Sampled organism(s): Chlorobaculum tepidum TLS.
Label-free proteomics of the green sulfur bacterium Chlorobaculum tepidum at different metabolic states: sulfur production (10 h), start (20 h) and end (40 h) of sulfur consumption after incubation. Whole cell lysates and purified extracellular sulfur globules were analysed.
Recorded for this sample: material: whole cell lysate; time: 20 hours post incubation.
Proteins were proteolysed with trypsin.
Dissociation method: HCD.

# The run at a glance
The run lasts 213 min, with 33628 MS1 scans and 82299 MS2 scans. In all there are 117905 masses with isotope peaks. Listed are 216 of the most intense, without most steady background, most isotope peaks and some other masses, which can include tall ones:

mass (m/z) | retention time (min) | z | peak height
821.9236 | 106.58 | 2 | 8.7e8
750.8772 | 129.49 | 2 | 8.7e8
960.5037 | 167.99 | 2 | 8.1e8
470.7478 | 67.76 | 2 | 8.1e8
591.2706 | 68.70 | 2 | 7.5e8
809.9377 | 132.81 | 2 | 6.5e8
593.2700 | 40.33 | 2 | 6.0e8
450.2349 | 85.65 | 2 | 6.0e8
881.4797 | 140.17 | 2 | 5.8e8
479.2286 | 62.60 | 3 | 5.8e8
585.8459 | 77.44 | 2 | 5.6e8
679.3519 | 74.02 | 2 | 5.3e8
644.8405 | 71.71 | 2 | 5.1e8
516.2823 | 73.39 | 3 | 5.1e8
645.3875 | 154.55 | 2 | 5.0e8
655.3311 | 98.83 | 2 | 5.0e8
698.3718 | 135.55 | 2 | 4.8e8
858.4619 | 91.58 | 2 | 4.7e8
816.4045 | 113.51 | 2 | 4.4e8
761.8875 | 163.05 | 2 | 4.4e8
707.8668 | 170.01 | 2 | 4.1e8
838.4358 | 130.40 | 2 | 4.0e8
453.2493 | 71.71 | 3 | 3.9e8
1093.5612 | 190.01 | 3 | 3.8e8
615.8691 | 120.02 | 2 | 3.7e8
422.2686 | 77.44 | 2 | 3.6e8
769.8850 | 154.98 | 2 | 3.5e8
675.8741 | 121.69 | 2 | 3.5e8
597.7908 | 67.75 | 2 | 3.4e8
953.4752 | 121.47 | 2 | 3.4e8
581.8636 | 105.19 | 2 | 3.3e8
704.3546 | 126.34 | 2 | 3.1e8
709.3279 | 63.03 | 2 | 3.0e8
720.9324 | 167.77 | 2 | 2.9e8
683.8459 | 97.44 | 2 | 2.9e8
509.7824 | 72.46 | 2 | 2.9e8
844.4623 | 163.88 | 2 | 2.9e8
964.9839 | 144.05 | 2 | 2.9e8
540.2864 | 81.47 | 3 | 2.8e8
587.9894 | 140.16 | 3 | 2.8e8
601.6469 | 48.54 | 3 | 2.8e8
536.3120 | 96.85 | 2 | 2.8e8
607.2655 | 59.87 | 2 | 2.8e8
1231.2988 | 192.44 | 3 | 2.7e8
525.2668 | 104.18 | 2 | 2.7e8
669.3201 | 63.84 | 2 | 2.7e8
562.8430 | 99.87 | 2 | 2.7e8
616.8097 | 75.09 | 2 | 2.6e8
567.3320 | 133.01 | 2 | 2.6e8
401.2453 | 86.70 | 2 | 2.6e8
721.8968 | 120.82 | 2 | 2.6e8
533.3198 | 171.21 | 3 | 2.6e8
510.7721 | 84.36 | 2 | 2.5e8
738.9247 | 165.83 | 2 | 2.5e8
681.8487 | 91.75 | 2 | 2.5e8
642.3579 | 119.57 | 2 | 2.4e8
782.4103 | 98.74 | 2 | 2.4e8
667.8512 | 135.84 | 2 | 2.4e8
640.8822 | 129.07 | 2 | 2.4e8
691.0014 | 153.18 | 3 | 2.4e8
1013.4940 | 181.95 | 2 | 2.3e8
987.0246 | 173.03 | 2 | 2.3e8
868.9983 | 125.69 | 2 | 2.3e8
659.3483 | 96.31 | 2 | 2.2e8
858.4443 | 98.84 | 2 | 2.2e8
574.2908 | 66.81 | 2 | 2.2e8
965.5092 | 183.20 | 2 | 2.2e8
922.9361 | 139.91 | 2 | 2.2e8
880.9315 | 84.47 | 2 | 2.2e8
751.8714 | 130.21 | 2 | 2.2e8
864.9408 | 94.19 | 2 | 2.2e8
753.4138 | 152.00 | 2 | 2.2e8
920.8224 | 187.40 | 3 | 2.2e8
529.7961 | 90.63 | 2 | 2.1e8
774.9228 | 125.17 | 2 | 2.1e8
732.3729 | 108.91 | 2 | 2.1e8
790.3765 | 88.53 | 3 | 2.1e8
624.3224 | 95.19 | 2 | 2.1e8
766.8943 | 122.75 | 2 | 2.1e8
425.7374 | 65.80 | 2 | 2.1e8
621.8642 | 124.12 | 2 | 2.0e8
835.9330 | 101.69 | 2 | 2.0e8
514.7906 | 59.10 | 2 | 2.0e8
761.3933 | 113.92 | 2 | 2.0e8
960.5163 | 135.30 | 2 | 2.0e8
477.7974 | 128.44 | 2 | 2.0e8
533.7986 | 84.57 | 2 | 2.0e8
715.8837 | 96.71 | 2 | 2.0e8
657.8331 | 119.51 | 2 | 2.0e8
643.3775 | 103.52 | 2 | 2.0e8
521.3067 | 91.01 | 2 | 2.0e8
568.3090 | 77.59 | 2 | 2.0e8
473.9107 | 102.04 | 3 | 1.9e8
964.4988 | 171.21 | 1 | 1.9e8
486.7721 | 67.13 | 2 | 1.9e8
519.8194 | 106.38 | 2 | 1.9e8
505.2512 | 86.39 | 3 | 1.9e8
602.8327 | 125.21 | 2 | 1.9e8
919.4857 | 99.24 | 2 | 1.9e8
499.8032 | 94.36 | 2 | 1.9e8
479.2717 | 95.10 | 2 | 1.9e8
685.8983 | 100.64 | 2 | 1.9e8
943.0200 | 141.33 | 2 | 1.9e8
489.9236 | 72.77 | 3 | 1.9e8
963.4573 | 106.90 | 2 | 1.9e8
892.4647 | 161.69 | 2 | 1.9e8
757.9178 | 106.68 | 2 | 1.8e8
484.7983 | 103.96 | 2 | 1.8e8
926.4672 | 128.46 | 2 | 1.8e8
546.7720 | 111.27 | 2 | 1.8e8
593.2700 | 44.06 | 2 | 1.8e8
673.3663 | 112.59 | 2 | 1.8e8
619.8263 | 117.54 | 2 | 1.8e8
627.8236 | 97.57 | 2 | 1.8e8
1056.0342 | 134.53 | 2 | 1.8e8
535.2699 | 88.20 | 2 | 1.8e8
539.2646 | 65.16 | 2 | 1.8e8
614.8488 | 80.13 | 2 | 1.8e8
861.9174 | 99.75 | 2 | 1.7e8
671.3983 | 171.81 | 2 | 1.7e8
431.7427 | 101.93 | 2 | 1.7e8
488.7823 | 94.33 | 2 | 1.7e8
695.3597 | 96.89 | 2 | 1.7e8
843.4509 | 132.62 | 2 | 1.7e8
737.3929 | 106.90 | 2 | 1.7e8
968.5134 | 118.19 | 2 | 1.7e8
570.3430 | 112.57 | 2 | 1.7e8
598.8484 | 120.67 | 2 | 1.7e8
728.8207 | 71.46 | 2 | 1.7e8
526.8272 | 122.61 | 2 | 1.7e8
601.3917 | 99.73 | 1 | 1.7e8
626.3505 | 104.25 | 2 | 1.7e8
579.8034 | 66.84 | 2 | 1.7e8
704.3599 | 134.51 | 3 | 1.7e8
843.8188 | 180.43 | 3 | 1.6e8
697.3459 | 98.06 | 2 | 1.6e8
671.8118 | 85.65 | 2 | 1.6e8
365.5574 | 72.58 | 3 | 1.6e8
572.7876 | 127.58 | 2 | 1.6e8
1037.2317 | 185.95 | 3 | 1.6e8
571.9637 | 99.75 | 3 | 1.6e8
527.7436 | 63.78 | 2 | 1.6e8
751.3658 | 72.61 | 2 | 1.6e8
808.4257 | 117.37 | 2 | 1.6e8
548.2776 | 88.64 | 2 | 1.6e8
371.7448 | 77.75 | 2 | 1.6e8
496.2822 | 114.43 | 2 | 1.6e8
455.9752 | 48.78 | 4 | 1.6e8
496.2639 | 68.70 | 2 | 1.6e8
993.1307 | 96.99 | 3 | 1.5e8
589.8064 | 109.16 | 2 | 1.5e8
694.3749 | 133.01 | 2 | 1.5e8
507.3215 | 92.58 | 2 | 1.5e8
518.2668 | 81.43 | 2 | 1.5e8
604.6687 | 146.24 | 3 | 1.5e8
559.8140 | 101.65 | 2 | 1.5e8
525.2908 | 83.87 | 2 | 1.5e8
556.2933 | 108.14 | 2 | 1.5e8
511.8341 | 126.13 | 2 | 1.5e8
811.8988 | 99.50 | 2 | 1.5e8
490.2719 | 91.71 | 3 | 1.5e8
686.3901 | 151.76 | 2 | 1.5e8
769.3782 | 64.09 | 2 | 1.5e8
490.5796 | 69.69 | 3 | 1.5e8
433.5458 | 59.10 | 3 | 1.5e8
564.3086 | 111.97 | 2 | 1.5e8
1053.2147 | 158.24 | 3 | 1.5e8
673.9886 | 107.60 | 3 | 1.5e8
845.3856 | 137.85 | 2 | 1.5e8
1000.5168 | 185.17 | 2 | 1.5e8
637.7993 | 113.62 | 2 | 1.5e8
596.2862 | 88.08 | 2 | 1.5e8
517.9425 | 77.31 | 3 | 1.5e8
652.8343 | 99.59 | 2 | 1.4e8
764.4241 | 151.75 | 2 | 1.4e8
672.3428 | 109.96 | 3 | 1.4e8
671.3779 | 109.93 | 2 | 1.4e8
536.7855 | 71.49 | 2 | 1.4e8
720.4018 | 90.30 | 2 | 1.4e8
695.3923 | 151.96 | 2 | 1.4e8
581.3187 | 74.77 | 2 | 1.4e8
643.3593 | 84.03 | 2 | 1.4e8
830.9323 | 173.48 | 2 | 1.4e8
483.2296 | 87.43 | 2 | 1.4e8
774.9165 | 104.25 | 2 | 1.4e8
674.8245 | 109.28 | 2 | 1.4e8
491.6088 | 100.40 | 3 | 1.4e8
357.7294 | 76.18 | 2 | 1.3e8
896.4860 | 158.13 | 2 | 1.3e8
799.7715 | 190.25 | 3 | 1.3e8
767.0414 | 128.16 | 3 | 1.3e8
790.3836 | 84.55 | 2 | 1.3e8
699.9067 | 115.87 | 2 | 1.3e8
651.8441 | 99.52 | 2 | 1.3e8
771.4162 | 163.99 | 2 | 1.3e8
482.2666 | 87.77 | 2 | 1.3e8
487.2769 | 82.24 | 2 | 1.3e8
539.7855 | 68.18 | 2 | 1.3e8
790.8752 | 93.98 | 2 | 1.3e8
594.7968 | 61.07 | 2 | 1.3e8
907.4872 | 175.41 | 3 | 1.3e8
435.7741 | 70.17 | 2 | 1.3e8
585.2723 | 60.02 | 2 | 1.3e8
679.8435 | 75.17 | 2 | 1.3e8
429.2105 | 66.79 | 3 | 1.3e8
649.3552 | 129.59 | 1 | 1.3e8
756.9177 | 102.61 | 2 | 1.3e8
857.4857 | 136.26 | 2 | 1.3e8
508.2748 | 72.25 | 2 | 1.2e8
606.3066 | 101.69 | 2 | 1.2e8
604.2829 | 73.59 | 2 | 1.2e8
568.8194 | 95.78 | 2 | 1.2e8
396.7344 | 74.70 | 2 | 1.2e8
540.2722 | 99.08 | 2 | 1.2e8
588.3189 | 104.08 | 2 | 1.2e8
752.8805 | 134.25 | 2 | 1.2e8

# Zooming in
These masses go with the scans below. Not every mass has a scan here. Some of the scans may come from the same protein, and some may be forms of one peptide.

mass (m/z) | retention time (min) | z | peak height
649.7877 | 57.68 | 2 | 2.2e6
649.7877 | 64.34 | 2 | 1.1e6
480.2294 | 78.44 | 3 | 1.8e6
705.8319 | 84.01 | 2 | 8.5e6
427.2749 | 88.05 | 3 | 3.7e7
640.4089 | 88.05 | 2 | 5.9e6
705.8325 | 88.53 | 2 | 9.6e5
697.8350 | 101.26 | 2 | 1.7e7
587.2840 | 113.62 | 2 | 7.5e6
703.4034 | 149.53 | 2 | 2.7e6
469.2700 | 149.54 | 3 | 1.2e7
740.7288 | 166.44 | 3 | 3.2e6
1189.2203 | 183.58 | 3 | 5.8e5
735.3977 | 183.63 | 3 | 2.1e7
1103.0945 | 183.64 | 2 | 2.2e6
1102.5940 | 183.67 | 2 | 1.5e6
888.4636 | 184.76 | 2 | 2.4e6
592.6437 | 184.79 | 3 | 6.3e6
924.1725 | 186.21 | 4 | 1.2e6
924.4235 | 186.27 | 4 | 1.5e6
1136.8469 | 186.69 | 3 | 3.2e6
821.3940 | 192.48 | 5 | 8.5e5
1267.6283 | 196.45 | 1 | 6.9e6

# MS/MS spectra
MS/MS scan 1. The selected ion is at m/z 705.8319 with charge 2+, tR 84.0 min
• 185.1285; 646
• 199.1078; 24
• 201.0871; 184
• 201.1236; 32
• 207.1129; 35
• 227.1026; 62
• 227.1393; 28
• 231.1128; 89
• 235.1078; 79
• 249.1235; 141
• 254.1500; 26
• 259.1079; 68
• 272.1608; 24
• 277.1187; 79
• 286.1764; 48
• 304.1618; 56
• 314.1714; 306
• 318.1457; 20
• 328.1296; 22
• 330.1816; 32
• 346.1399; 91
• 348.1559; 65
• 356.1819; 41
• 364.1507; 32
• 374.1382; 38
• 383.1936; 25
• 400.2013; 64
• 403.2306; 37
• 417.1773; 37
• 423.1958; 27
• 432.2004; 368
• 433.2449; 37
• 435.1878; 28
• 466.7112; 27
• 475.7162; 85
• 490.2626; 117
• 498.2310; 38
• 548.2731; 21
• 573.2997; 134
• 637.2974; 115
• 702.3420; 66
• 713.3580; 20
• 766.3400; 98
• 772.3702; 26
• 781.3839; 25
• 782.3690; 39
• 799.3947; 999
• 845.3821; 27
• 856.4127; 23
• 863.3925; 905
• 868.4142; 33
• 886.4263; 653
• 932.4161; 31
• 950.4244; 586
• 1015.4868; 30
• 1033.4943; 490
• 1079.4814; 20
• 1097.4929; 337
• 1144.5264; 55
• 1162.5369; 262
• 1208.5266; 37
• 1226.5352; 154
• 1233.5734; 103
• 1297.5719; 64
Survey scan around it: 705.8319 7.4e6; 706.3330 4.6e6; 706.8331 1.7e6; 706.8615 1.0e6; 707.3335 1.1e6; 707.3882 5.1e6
Ranked matches:
#1 LAEFSPEM(ox)SVER: confident
Matched peaks: 304.1618 y2; 403.2306 y3; 490.2626 y4; 637.2974 y5; 766.3400 y6; 863.3925 y7; 432.2004 y7 2+; 950.4244 y8; 475.7162 y8 2+; 1097.4929 y9; 1226.5352 y10; 1297.5719 y11; 185.1285 b2; 314.1714 b3; 548.2731 b5; 573.2997 y5-CH4SO; 702.3420 y6-CH4SO; 799.3947 y7-CH4SO; 845.3821 y7-H2O; 400.2013 y7-CH4SO 2+; 423.1958 y7-H2O 2+; 886.4263 y8-CH4SO; 932.4161 y8-H2O; 466.7112 y8-H2O 2+; 1033.4943 y9-CH4SO; 1079.4814 y9-H2O; 1162.5369 y10-CH4SO; 1208.5266 y10-H2O; 1233.5734 y11-CH4SO; 286.1764 a3; 199.1078 internal-PE-CO; 201.0871 internal-AE; 207.1129 internal-FS-CO; 227.1026 internal-PE; 235.1078 internal-FS; 249.1235 internal-EF-CO; 259.1079 internal-EF-H2O; 277.1187 internal-EF; 346.1399 internal-EFS-H2O; 348.1559 internal-AEF; 364.1507 internal-EFS; 374.1382 internal-PEM(ox); 435.1878 internal-AEFS

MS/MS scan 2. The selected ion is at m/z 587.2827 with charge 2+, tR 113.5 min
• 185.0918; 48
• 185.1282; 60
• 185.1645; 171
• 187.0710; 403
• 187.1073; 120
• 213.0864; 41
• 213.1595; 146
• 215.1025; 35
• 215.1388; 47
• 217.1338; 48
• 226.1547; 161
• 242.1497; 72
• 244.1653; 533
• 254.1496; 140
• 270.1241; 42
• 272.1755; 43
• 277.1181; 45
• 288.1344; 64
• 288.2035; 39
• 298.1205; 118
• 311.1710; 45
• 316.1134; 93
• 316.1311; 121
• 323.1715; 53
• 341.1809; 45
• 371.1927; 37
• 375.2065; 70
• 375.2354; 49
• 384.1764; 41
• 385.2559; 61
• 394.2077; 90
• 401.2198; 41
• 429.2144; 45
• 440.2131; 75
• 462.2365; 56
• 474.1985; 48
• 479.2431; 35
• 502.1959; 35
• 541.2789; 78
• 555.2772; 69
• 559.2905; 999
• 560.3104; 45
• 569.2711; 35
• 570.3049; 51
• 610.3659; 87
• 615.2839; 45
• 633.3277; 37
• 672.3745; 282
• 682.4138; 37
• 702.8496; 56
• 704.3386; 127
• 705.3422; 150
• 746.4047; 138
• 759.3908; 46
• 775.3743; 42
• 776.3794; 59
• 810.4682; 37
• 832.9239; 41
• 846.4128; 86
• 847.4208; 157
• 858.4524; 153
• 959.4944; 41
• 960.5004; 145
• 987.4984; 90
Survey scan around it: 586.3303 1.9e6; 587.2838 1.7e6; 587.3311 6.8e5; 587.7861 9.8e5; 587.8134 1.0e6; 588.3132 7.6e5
Ranked matches:
#1 GEEWLPSMPK: confident
Matched peaks: 244.1653 y2; 375.2065 y3; 462.2365 y4; 559.2905 y5; 672.3745 y6; 858.4524 y7; 987.4984 y8; 187.0710 b2; 316.1134 b3; 502.1959 b4; 226.1547 y2-H2O; 541.2789 y5-H2O; 474.1985 a4; 185.0918 internal-PS; 288.1344 internal-EW-CO; 298.1205 internal-EW-H2O; 316.1311 internal-EW; 429.2144 internal-EWL

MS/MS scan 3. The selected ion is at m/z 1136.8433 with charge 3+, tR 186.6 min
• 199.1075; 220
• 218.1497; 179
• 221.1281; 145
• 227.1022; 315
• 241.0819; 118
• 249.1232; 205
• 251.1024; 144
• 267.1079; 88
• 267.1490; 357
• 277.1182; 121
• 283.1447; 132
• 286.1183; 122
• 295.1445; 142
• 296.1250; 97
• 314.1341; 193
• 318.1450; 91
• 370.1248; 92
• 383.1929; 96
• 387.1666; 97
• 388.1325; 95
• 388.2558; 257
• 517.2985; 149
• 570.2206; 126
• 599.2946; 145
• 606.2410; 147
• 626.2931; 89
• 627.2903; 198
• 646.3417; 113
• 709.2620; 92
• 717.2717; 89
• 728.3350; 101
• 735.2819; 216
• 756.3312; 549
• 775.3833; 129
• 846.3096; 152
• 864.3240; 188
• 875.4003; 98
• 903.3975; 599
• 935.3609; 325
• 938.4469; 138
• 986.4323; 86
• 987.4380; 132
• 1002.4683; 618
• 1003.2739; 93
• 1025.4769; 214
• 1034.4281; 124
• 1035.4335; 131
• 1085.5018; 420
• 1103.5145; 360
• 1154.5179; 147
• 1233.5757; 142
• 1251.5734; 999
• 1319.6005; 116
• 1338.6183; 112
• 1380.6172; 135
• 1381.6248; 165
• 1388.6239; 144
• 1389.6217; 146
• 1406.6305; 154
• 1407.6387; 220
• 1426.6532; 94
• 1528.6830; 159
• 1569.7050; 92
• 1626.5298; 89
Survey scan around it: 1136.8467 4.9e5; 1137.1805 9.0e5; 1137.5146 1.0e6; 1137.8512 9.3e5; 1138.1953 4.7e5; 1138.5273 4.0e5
Ranked matches:
#1 VNFEHEFVTFSSYFFFEPESYEEEAVAK: confident
Matched peaks: 218.1497 y2; 388.2558 y4; 517.2985 y5; 646.3417 y6; 775.3833 y7; 938.4469 y8; 1025.4769 y9; 1154.5179 y10; 1251.5734 y11; 626.2931 y11 2+; 1380.6172 y12; 627.2903 b5; 756.3312 b6; 903.3975 b7; 1002.4683 b8; 1103.5145 b9; 1085.5018 b9-H2O; 1319.6005 b11-H2O; 1406.6305 b12-H2O; 1569.7050 b13-H2O; 599.2946 a5; 728.3350 a6; 875.4003 a7; 199.1075 internal-EP-CO; 221.1281 internal-TF-CO; 227.1022 internal-EP; 249.1232 internal-TF; 251.1024 internal-SY; 267.1079 internal-EH; 267.1490 internal-FF-CO; 277.1182 internal-FE; 295.1445 internal-FF; 296.1250 internal-PES-H2O; 314.1341 internal-PES; 370.1248 internal-EEE-H2O; 388.1325 internal-EEE; 606.2410 internal-PESYE; 735.2819 internal-PESYEE; 1381.6248 y12 M+1; 1407.6387 b12-H2O M+1

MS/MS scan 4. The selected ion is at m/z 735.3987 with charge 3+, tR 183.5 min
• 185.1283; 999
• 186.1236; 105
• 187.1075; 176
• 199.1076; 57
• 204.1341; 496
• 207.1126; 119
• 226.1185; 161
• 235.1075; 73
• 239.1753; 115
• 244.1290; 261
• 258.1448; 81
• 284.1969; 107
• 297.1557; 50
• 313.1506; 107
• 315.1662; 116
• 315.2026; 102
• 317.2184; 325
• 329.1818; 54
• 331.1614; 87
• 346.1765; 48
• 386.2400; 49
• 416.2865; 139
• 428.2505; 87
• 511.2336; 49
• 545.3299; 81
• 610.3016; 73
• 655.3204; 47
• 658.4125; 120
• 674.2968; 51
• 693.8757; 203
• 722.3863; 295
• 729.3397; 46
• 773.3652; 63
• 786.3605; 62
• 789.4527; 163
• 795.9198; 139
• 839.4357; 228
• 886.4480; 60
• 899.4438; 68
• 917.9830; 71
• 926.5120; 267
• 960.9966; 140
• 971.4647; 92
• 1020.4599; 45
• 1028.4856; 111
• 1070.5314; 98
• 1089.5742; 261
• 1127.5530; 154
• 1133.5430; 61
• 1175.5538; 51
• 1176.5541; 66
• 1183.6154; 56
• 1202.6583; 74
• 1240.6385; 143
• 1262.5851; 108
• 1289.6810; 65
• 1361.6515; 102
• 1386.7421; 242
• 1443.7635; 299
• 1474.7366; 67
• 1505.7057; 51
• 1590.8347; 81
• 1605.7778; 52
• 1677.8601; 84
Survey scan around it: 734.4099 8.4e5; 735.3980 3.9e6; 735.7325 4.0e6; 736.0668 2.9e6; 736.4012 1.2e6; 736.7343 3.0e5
Ranked matches:
#1 IAVSGVSFGPSLYHMLEVLGK: confident
Matched peaks: 204.1341 y2; 317.2184 y3; 416.2865 y4; 545.3299 y5; 658.4125 y6; 789.4527 y7; 926.5120 y8; 1089.5742 y9; 1202.6583 y10; 1289.6810 y11; 1386.7421 y12; 693.8757 y12 2+; 1443.7635 y13; 722.3863 y13 2+; 1590.8347 y14; 795.9198 y14 2+; 1677.8601 y15; 839.4357 y15 2+; 960.9966 y18 2+; 185.1283 b2; 284.1969 b3; 428.2505 b5; 186.1236 y2-H2O; 187.1075 y2-NH3; 207.1126 internal-SF-CO; 226.1185 internal-VSG-H2O; 235.1075 internal-SF; 244.1290 internal-VSG; 258.1448 internal-AVS; 315.1662 internal-AVSG; 331.1614 internal-SGVS; 511.2336 internal-HMLE; 729.3397 internal-PSLYHM

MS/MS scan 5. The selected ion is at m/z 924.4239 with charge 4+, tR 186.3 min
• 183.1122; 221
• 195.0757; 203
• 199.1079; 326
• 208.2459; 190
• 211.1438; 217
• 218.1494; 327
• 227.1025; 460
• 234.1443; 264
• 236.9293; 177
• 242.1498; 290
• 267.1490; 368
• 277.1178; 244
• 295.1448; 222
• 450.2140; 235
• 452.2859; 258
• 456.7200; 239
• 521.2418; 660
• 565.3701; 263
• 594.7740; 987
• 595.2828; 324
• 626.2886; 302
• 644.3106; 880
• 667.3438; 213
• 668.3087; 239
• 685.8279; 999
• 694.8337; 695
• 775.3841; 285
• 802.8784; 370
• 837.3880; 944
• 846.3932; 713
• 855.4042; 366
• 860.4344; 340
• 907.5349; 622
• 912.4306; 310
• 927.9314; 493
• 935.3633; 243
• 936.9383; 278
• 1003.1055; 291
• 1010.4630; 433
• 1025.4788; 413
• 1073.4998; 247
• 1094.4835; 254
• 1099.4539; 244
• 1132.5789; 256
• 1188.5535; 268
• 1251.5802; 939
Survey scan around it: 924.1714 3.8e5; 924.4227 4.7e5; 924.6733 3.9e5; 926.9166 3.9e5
Ranked matches:
#1 ERVNFEHEFVTFSSYFFFEPESYEEEAVAK isolated at M+1: probable
Matched peaks: 218.1494 y2; 1025.4788 y9; 1251.5802 y11; 626.2886 y11 2+; 775.3841 b6; 912.4306 b7; 456.7200 b7 2+; 521.2418 b8 2+; 1188.5535 b9; 594.7740 b9 2+; 644.3106 b10 2+; 694.8337 b11 2+; 855.4042 b14 2+; 936.9383 b15 2+; 1010.4630 b16 2+; 685.8279 b11-H2O 2+; 802.8784 b13-H2O 2+; 846.3932 b14-H2O 2+; 927.9314 b15-H2O 2+; 199.1079 internal-EP-CO; 227.1025 internal-EP; 242.1498 internal-AVA; 267.1490 internal-FF-CO; 277.1178 internal-FE; 295.1448 internal-FF

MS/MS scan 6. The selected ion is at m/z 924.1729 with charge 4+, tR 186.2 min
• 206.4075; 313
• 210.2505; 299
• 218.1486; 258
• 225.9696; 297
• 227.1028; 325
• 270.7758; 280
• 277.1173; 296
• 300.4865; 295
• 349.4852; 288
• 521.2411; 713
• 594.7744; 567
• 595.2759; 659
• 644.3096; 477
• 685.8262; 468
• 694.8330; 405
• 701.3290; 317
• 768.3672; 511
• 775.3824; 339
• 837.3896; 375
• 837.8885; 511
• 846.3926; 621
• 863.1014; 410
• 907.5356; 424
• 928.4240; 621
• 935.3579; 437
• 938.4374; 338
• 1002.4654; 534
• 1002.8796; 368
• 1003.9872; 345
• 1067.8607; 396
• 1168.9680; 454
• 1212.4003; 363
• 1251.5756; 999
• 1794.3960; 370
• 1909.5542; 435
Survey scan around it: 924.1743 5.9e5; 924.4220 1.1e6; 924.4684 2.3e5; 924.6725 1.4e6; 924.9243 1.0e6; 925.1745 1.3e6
Against scan 3, the neutral mass is about 285.15 Da heavier. Recurring here: scan 3's y2, y8 and y11.
Ranked matches:
#1 ERVNFEHEFVTFSSYFFFEPESYEEEAVAK: probable
Matched peaks: 218.1486 y2; 938.4374 y8; 1251.5756 y11; 837.8885 y14 2+; 521.2411 b8 2+; 594.7744 b9 2+; 644.3096 b10 2+; 694.8330 b11 2+; 768.3672 b12 2+; 685.8262 b11-H2O 2+; 846.3926 b14-H2O 2+; 928.4240 b15-NH3 2+; 227.1028 internal-EP; 277.1173 internal-FE; 595.2759 b9 2+ M+1

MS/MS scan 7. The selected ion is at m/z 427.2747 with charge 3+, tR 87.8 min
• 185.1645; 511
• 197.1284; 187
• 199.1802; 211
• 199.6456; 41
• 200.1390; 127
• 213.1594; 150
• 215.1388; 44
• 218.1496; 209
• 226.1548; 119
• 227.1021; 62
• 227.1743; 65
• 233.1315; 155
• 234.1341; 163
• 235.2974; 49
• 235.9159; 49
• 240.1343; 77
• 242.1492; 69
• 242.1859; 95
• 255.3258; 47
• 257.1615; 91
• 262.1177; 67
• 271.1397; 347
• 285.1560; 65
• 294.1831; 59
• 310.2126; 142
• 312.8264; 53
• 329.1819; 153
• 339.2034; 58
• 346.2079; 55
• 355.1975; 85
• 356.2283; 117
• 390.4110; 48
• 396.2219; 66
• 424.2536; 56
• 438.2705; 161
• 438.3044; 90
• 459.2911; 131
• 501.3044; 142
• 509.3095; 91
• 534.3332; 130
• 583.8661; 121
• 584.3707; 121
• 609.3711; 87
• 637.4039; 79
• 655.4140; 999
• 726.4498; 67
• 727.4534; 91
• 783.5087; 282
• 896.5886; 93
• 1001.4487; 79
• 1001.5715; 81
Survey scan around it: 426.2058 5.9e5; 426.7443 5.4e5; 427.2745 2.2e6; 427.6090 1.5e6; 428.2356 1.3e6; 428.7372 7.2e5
Ranked matches:
#1 IVGNIKPVLQAK: confident
Matched peaks: 218.1496 y2; 346.2079 y3; 459.2911 y4; 655.4140 y6; 783.5087 y7; 896.5886 y8; 534.3332 y10 2+; 583.8661 y11 2+; 213.1594 b2; 200.1390 y2-H2O; 329.1819 y3-NH3; 185.1645 a2; 242.1859 a3; 197.1284 internal-PV; 226.1548 internal-KP; 242.1492 internal-LQ; 271.1397 internal-VGN; 285.1560 internal-GNI; 310.2126 internal-PVL; 356.2283 internal-NIK; 438.2705 internal-PVLQ; 438.3044 internal-IKPV; 509.3095 internal-PVLQA; 584.3707 y11 2+ M+1

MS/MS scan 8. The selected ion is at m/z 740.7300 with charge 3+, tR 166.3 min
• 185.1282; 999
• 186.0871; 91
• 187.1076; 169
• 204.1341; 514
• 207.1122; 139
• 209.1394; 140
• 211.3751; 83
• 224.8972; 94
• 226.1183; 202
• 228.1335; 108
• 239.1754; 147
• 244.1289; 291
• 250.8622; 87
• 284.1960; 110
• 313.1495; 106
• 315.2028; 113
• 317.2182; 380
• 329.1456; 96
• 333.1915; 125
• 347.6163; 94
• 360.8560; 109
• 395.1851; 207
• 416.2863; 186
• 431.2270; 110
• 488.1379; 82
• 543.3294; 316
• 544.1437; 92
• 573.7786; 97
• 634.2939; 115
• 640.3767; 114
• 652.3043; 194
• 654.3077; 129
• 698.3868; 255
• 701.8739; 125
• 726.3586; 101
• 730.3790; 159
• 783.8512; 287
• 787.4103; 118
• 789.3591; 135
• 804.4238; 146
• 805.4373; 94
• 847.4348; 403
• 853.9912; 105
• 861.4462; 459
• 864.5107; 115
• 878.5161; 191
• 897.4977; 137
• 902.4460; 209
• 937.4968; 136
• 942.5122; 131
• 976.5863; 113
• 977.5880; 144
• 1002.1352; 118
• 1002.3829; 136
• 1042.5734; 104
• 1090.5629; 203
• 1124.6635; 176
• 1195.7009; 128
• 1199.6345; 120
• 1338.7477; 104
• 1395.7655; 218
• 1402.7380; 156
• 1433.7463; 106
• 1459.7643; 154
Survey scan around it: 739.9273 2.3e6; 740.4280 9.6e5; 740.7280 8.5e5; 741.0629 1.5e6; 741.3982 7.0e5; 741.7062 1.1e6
Compared with scan 4, the neutral mass is about 15.99 Da heavier. The peaks in common include scan 4's b2, b3, y2, y3 and y4. Shifted by that mass, divided by the ion's charge: that scan's y8 to 942.5122, y12 to 1402.7380, y12 2+ to 701.8739, y13 to 1459.7643, y13 2+ to 730.3790.
Ranked matches:
#1 IAVSGVSFGPSLYHM(ox)LEVLGK: confident
Matched peaks: 204.1341 y2; 317.2182 y3; 416.2863 y4; 942.5122 y8; 1402.7380 y12; 701.8739 y12 2+; 1459.7643 y13; 730.3790 y13 2+; 847.4348 y15 2+; 185.1282 b2; 284.1960 b3; 187.1076 y2-NH3; 1338.7477 y12-CH4SO; 1395.7655 y13-CH4SO; 698.3868 y13-CH4SO 2+; 226.1183 internal-VSG-H2O; 244.1289 internal-VSG

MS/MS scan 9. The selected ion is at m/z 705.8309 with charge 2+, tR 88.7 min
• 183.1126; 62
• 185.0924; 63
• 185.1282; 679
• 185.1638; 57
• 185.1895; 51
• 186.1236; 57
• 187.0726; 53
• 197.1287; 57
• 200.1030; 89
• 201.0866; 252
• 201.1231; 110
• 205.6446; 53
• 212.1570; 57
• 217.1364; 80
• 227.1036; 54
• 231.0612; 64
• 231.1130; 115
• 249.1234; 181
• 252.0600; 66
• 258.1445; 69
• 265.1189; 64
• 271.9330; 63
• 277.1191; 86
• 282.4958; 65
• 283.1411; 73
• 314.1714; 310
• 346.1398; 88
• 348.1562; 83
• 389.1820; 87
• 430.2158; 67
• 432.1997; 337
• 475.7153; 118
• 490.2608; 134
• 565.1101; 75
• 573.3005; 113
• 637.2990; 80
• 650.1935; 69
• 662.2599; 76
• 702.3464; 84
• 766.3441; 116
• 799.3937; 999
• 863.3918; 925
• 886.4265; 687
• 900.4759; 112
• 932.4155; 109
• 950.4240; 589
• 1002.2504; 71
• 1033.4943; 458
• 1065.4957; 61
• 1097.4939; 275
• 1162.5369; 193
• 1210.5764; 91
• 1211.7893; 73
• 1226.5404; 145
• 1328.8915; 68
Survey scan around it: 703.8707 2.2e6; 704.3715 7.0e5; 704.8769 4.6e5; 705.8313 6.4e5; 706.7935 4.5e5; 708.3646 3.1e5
Same precursor as scan 1, but 5 min later. Recurring here: scan 1's y5, y6, y7, y7 2+, y8, y8 2+, y9 and y10.
Ranked matches:
#1 LAEFSPEM(ox)SVER: confident
Matched peaks: 490.2608 y4; 637.2990 y5; 766.3441 y6; 863.3918 y7; 432.1997 y7 2+; 950.4240 y8; 475.7153 y8 2+; 1097.4939 y9; 1226.5404 y10; 185.1282 b2; 314.1714 b3; 573.3005 y5-CH4SO; 702.3464 y6-CH4SO; 799.3937 y7-CH4SO; 886.4265 y8-CH4SO; 932.4155 y8-H2O; 1033.4943 y9-CH4SO; 1162.5369 y10-CH4SO; 185.0924 internal-SP; 201.0866 internal-AE; 227.1036 internal-PE; 249.1234 internal-EF-CO; 277.1191 internal-EF; 348.1562 internal-AEF

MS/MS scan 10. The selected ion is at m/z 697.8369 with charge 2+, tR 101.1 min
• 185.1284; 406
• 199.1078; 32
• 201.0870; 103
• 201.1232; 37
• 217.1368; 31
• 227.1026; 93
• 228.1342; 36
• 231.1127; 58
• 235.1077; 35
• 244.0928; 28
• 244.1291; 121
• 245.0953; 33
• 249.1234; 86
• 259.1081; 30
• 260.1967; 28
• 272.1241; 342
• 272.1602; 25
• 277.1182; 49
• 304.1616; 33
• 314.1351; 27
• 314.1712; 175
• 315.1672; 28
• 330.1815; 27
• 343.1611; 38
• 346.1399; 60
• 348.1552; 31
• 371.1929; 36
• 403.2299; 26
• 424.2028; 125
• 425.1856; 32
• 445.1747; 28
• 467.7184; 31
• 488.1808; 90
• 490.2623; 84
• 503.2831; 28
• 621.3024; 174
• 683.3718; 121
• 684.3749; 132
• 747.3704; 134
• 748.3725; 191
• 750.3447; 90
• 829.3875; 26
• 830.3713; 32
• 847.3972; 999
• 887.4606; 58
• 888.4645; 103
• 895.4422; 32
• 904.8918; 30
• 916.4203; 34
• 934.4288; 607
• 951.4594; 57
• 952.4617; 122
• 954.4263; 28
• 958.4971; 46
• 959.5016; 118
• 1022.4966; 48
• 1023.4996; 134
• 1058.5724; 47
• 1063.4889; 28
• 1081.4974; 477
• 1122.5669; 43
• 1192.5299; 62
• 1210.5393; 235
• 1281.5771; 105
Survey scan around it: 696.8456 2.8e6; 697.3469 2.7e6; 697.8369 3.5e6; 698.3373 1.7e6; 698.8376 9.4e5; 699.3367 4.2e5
Relative to scan 9, the neutral mass is about 15.99 Da lighter. The peaks in common include scan 9's b2, b3 and y4. Shifted by that mass, divided by the ion's charge: that scan's y5 to 621.3024, y6 to 750.3447, y7 to 847.3972, y7 2+ to 424.2028, y8 to 934.4288.
Ranked matches:
#1 LAEFSPEMSVER: confident
Matched peaks: 304.1616 y2; 403.2299 y3; 490.2623 y4; 621.3024 y5; 750.3447 y6; 847.3972 y7; 424.2028 y7 2+; 934.4288 y8; 467.7184 y8 2+; 1081.4974 y9; 1210.5393 y10; 1281.5771 y11; 185.1284 b2; 314.1712 b3; 829.3875 y7-H2O; 830.3713 y7-NH3; 916.4203 y8-H2O; 1063.4889 y9-H2O; 1192.5299 y10-H2O; 199.1078 internal-PE-CO; 201.0870 internal-AE; 227.1026 internal-PE; 235.1077 internal-FS; 249.1234 internal-EF-CO; 259.1081 internal-EF-H2O; 277.1182 internal-EF; 314.1351 internal-SPE; 348.1552 internal-AEF; 445.1747 internal-SPEM
Probably co-isolated: DGVVAGFPM(ox)QDIK (2+), giving 260.1967 y2; 272.1241 b3; 371.1929 b4; 503.2831 y4; 747.3704 y6; 951.4594 y8; 1022.4966 y9

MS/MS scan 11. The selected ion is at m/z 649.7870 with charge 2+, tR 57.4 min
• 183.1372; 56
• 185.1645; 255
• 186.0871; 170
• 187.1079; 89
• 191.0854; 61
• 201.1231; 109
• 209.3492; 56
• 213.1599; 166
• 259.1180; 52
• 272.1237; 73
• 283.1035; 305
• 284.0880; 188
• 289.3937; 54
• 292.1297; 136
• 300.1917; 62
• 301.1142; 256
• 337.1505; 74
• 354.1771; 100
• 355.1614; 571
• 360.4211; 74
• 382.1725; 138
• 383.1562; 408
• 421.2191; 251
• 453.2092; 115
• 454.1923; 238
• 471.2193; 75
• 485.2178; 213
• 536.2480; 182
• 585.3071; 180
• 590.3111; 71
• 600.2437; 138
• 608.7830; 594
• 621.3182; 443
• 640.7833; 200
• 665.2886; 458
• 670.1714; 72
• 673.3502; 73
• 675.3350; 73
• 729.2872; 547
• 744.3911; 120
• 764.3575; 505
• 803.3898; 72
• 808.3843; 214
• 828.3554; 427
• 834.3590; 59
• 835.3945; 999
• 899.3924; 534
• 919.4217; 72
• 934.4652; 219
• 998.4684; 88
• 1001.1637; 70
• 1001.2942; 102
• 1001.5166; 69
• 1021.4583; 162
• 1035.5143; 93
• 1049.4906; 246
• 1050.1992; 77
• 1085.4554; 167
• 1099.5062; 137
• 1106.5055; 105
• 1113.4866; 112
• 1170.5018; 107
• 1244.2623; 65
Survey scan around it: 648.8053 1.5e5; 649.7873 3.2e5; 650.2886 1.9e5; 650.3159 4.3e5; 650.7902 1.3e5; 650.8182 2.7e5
Ranked matches:
#1 QGDVAVEDYM(ox)R: confident
Matched peaks: 485.2178 y3; 600.2437 y4; 729.2872 y5; 828.3554 y6; 899.3924 y7; 998.4684 y8; 1113.4866 y9; 1170.5018 y10; 186.0871 b2; 301.1142 b3; 471.2193 b5; 421.2191 y3-CH4SO; 536.2480 y4-CH4SO; 665.2886 y5-CH4SO; 764.3575 y6-CH4SO; 835.3945 y7-CH4SO; 934.4652 y8-CH4SO; 1049.4906 y9-CH4SO; 1106.5055 y10-CH4SO; 283.1035 b3-H2O; 284.0880 b3-NH3; 382.1725 b4-H2O; 383.1562 b4-NH3; 453.2092 b5-H2O; 454.1923 b5-NH3; 640.7833 parent-H2O 2+; 272.1237 internal-GDV

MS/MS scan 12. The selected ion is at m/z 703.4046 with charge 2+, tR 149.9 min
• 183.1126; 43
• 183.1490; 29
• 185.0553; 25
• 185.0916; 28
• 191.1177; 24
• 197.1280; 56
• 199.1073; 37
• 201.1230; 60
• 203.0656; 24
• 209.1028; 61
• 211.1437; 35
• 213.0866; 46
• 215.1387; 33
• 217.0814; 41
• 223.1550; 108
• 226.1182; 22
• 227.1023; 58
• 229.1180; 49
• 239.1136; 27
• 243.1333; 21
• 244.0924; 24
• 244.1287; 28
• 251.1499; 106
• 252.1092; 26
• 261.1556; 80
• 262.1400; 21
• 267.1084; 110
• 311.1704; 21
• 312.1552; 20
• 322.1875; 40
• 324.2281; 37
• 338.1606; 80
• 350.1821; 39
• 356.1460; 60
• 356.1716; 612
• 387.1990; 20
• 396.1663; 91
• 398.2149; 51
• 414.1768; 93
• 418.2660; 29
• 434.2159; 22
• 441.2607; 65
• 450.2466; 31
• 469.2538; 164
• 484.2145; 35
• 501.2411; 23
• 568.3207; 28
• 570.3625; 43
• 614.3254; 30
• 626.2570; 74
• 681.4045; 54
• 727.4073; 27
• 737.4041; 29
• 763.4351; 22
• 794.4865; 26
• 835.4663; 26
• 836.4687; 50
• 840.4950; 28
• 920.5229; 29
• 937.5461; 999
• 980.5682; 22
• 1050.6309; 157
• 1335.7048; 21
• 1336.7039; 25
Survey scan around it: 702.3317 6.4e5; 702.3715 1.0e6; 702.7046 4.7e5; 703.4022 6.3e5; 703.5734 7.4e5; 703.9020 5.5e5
Ranked matches:
#1 FAHLPLLLNPDR: confident
Matched peaks: 387.1990 y3; 501.2411 y4; 614.3254 y5; 727.4073 y6; 840.4950 y7; 937.5461 y8; 1050.6309 y9; 356.1716 b3; 469.2538 b4; 484.2145 y4-NH3; 920.5229 y8-NH3; 338.1606 b3-H2O; 191.1177 a2; 441.2607 a4; 183.1490 internal-LP-CO; 185.0916 internal-PD-CO; 209.1028 internal-AH; 211.1437 internal-LP; 213.0866 internal-PD; 223.1550 internal-HL-CO; 251.1499 internal-HL; 322.1875 internal-AHL; 324.2281 internal-LPL
Probably co-isolated: HEFPDWDDSGTTSPEEWILVAHNK (4+), giving 261.1556 y2; 267.1084 b2; 398.2149 y3; 414.1768 b3; 568.3207 y5; 626.2570 b5; 681.4045 y6; 794.4865 y7; 980.5682 y8; 1335.7048 y11

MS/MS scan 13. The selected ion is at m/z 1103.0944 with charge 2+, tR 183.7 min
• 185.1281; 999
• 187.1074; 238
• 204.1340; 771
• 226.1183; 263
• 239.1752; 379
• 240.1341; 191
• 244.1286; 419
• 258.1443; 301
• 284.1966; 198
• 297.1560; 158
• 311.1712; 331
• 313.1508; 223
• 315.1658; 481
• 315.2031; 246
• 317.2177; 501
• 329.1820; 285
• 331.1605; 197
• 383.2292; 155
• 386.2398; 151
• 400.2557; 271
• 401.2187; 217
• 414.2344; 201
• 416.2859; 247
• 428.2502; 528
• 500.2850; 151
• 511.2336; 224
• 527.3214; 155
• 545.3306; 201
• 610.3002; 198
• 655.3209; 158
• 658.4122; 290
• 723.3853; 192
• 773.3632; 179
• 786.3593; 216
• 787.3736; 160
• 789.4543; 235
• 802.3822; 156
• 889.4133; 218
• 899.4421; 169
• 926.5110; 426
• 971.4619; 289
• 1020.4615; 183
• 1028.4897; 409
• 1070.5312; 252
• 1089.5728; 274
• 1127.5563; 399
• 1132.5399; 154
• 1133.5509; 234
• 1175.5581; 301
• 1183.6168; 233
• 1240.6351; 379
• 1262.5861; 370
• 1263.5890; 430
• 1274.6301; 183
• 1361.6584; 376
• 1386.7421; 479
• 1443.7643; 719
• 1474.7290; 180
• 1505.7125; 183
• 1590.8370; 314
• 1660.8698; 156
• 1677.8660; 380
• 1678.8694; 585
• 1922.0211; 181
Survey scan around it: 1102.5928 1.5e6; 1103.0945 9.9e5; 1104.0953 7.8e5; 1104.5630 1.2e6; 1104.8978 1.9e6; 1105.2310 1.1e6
Ranked matches:
#1 IAVSGVSFGPSLYHMLEVLGK isolated at M+1: confident
Matched peaks: 204.1340 y2; 317.2177 y3; 416.2859 y4; 545.3306 y5; 658.4122 y6; 789.4543 y7; 926.5110 y8; 1089.5728 y9; 1386.7421 y12; 1443.7643 y13; 1590.8370 y14; 1677.8660 y15; 185.1281 b2; 284.1966 b3; 428.2502 b5; 527.3214 b6; 187.1074 y2-NH3; 400.2557 a5; 226.1183 internal-VSG-H2O; 240.1341 internal-AVS-H2O; 244.1286 internal-VSG; 258.1443 internal-AVS; 315.1658 internal-AVSG; 331.1605 internal-SGVS; 511.2336 internal-HMLE; 1678.8694 y15 M+1

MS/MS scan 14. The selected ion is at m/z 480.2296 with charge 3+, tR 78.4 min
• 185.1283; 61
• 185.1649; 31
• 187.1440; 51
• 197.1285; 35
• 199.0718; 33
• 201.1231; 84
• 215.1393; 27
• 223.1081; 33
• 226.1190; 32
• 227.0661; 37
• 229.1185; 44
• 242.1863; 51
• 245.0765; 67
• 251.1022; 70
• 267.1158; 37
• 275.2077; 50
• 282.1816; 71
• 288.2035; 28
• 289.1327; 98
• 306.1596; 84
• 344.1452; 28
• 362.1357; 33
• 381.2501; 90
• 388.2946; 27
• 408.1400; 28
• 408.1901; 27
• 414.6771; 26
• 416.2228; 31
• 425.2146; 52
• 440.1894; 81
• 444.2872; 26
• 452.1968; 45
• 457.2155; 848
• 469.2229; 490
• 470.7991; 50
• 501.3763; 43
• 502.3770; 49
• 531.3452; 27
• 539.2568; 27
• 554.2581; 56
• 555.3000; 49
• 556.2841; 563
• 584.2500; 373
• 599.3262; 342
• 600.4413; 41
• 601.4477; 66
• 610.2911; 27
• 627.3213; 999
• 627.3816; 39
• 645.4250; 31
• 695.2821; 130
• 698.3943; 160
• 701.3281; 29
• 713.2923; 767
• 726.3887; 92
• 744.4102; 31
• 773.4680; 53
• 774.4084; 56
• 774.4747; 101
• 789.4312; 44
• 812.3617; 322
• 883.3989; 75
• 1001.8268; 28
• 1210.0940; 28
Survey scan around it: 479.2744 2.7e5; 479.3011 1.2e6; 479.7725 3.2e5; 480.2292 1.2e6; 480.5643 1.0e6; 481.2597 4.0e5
Ranked matches:
#1 RQGDVAVEDYMR: confident
Matched peaks: 306.1596 y2; 469.2229 y3; 584.2500 y4; 713.2923 y5; 812.3617 y6; 883.3989 y7; 457.2155 b4; 556.2841 b5; 627.3213 b6; 726.3887 b7; 289.1327 y2-NH3; 452.1968 y3-NH3; 695.2821 y5-H2O; 440.1894 b4-NH3; 539.2568 b5-NH3; 610.2911 b6-NH3; 599.3262 a6; 698.3943 a7; 201.1231 internal-VE-CO; 227.0661 internal-ED-H2O; 229.1185 internal-VE; 245.0765 internal-ED; 344.1452 internal-VED; 408.1400 internal-EDY

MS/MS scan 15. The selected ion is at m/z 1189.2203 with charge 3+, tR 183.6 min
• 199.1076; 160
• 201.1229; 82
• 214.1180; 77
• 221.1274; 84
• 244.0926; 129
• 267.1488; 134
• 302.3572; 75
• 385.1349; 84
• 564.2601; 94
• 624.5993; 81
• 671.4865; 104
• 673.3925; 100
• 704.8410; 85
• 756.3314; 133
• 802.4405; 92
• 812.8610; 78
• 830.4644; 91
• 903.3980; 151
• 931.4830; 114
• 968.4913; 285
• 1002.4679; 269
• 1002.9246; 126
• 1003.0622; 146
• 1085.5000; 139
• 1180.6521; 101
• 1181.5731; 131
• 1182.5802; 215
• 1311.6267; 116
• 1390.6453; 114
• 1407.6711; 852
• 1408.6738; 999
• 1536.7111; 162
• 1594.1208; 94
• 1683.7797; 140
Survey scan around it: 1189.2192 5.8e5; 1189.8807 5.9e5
Ranked matches:
#1 VNFEHEFVTFSSYFFFEPESYEEEAVAKR isolated at M+1: probable
Matched peaks: 673.3925 y6; 802.4405 y7; 931.4830 y8; 1181.5731 y10; 1407.6711 y12; 1536.7111 y13; 1683.7797 y14; 214.1180 b2; 756.3314 b6; 903.3980 b7; 1002.4679 b8; 1390.6453 y12-NH3; 1085.5000 b9-H2O; 201.1229 internal-VT; 1182.5802 y10 M+1; 1408.6738 y12 M+1

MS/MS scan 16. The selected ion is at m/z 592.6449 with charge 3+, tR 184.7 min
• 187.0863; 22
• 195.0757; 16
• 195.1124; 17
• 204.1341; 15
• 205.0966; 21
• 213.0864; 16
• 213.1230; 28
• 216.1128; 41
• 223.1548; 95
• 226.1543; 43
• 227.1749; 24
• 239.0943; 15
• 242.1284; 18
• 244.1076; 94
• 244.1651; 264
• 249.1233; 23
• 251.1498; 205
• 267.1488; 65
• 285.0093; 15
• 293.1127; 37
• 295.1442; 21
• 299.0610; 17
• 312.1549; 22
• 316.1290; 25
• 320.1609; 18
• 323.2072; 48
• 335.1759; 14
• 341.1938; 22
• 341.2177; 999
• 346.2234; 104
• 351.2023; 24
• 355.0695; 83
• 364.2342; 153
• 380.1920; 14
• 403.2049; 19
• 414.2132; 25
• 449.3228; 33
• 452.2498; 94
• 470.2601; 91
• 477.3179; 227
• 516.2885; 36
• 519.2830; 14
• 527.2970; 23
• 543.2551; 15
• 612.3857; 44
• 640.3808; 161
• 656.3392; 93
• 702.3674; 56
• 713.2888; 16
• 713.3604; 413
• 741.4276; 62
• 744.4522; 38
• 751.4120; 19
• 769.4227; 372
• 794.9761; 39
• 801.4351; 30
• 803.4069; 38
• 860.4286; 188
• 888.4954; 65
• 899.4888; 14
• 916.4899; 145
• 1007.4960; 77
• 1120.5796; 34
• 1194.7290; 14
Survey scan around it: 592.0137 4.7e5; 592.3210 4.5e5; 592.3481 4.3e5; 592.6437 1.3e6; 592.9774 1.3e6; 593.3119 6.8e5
Ranked matches:
#1 HLLLYEFFGWEPPK: confident
Matched peaks: 244.1651 y2; 341.2177 y3; 470.2601 y4; 656.3392 y5; 713.3604 y6; 860.4286 y7; 1007.4960 y8; 251.1498 b2; 364.2342 b3; 477.3179 b4; 640.3808 b5; 769.4227 b6; 916.4899 b7; 1120.5796 b9; 226.1543 y2-H2O; 323.2072 y3-H2O; 452.2498 y4-H2O; 320.1609 y5-NH3 2+; 346.2234 b3-H2O; 751.4120 b6-H2O; 223.1548 a2; 449.3228 a4; 612.3857 a5; 741.4276 a6; 888.4954 a7; 195.1124 internal-PP; 205.0966 internal-FG; 216.1128 internal-GW-CO; 227.1749 internal-LL; 244.1076 internal-GW; 267.1488 internal-FF-CO; 293.1127 internal-YE; 295.1442 internal-FF; 316.1290 internal-WE; 519.2830 internal-LLYE

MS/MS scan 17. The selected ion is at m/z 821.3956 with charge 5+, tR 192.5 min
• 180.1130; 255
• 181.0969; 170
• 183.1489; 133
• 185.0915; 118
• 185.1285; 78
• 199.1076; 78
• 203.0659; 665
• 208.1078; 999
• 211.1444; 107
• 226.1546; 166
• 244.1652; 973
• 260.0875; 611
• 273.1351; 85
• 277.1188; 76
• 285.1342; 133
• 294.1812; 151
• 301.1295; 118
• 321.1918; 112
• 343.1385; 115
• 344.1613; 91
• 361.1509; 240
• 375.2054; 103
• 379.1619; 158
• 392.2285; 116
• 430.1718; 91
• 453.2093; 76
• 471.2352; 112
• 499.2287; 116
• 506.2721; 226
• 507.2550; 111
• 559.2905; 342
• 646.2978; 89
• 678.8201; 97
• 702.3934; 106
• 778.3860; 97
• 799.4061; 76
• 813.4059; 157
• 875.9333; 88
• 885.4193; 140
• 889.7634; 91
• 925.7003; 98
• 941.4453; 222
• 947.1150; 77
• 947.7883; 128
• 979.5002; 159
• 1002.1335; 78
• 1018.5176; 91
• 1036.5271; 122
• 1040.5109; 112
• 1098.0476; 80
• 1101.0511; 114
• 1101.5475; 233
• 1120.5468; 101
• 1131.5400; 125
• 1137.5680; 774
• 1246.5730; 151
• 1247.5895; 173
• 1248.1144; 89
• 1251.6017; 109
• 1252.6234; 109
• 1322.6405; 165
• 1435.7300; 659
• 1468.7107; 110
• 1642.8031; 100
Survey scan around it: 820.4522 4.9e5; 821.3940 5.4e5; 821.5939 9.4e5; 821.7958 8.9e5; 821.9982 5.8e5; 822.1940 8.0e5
Against scan 2, the neutral mass is about 2929.39 Da heavier. Shared peaks include that scan's y2, y3 and y5.
Ranked matches:
#1 SDGFPTYHFASVIDDHLMEFTHIIRGEEWLPSMPK: possible
Matched peaks: 244.1652 y2; 375.2054 y3; 559.2905 y5; 1101.0511 y18 2+; 203.0659 b2; 260.0875 b3; 226.1546 y2-H2O; 499.2287 internal-PTYH; 646.2978 internal-PTYHF; 1101.5475 y18 2+ M+1

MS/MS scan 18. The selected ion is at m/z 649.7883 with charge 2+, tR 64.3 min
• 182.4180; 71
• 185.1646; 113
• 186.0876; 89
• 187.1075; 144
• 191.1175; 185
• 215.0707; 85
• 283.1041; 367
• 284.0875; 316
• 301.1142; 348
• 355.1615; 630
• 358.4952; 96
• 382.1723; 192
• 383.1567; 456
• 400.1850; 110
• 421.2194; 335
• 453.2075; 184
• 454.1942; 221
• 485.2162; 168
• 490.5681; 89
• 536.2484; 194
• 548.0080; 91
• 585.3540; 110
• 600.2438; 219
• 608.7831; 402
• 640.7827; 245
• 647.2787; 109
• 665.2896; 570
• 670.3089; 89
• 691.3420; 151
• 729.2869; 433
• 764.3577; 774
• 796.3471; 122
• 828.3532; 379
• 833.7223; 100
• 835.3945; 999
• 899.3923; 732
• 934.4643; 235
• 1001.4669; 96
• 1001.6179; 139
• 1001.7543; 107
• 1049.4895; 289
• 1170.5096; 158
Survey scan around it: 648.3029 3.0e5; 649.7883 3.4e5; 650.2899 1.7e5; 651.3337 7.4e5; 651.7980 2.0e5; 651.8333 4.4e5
Same precursor as scan 11, but 7 min later. Shared peaks include that scan's b2, b3, y3, y4, y5, y6, y7 and y10.
Ranked matches:
#1 QGDVAVEDYM(ox)R: confident
Matched peaks: 485.2162 y3; 600.2438 y4; 729.2869 y5; 828.3532 y6; 899.3923 y7; 1170.5096 y10; 186.0876 b2; 301.1142 b3; 400.1850 b4; 421.2194 y3-CH4SO; 536.2484 y4-CH4SO; 665.2896 y5-CH4SO; 764.3577 y6-CH4SO; 835.3945 y7-CH4SO; 934.4643 y8-CH4SO; 1049.4895 y9-CH4SO; 283.1041 b3-H2O; 284.0875 b3-NH3; 382.1723 b4-H2O; 383.1567 b4-NH3; 453.2075 b5-H2O; 454.1942 b5-NH3; 796.3471 b8-H2O; 640.7827 parent-H2O 2+

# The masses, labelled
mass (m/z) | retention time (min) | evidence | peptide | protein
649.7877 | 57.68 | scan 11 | QGDVAVEDYM(ox)R | gltX
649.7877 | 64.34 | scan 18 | QGDVAVEDYM(ox)R | gltX
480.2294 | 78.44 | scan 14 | RQGDVAVEDYMR | gltX
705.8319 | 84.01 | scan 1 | LAEFSPEM(ox)SVER | gltX
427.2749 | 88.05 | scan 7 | IVGNIKPVLQAK | gltX
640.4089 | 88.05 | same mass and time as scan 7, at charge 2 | IVGNIKPVLQAK | gltX
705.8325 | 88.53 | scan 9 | LAEFSPEM(ox)SVER | gltX
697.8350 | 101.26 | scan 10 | LAEFSPEMSVER | gltX
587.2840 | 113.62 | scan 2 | GEEWLPSMPK | gltX
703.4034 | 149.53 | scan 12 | FAHLPLLLNPDR | gltX
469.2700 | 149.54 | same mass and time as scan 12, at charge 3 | FAHLPLLLNPDR | gltX
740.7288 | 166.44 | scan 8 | IAVSGVSFGPSLYHM(ox)LEVLGK | gltX
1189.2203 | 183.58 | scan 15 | VNFEHEFVTFSSYFFFEPESYEEEAVAKR isolated at M+1 | gltX
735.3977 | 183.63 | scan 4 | IAVSGVSFGPSLYHMLEVLGK | gltX
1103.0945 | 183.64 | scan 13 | IAVSGVSFGPSLYHMLEVLGK isolated at M+1 | gltX
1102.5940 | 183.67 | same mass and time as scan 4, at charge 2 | IAVSGVSFGPSLYHMLEVLGK | gltX
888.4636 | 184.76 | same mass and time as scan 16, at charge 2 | HLLLYEFFGWEPPK | gltX
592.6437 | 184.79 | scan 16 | HLLLYEFFGWEPPK | gltX
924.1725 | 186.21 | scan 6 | ERVNFEHEFVTFSSYFFFEPESYEEEAVAK | gltX
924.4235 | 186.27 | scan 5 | ERVNFEHEFVTFSSYFFFEPESYEEEAVAK isolated at M+1 | gltX
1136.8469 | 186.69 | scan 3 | VNFEHEFVTFSSYFFFEPESYEEEAVAK | gltX
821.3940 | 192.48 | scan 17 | SDGFPTYHFASVIDDHLMEFTHIIRGEEWLPSMPK (uncertain) | gltX, if the peptide is right
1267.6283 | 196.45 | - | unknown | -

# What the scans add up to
- Scans 1, 2, 3, 4, 5, 6, 7, 8, 9, 10, 11, 12, 13, 14, 15, 16 and 18: 11 peptides of Glutamate--tRNA ligase (gltX, Q9F724). These scans cover residues 222-257, 263-274, 344-367, 383-413 and 464-484 of its 503 residues. Scan 17 may belong here too.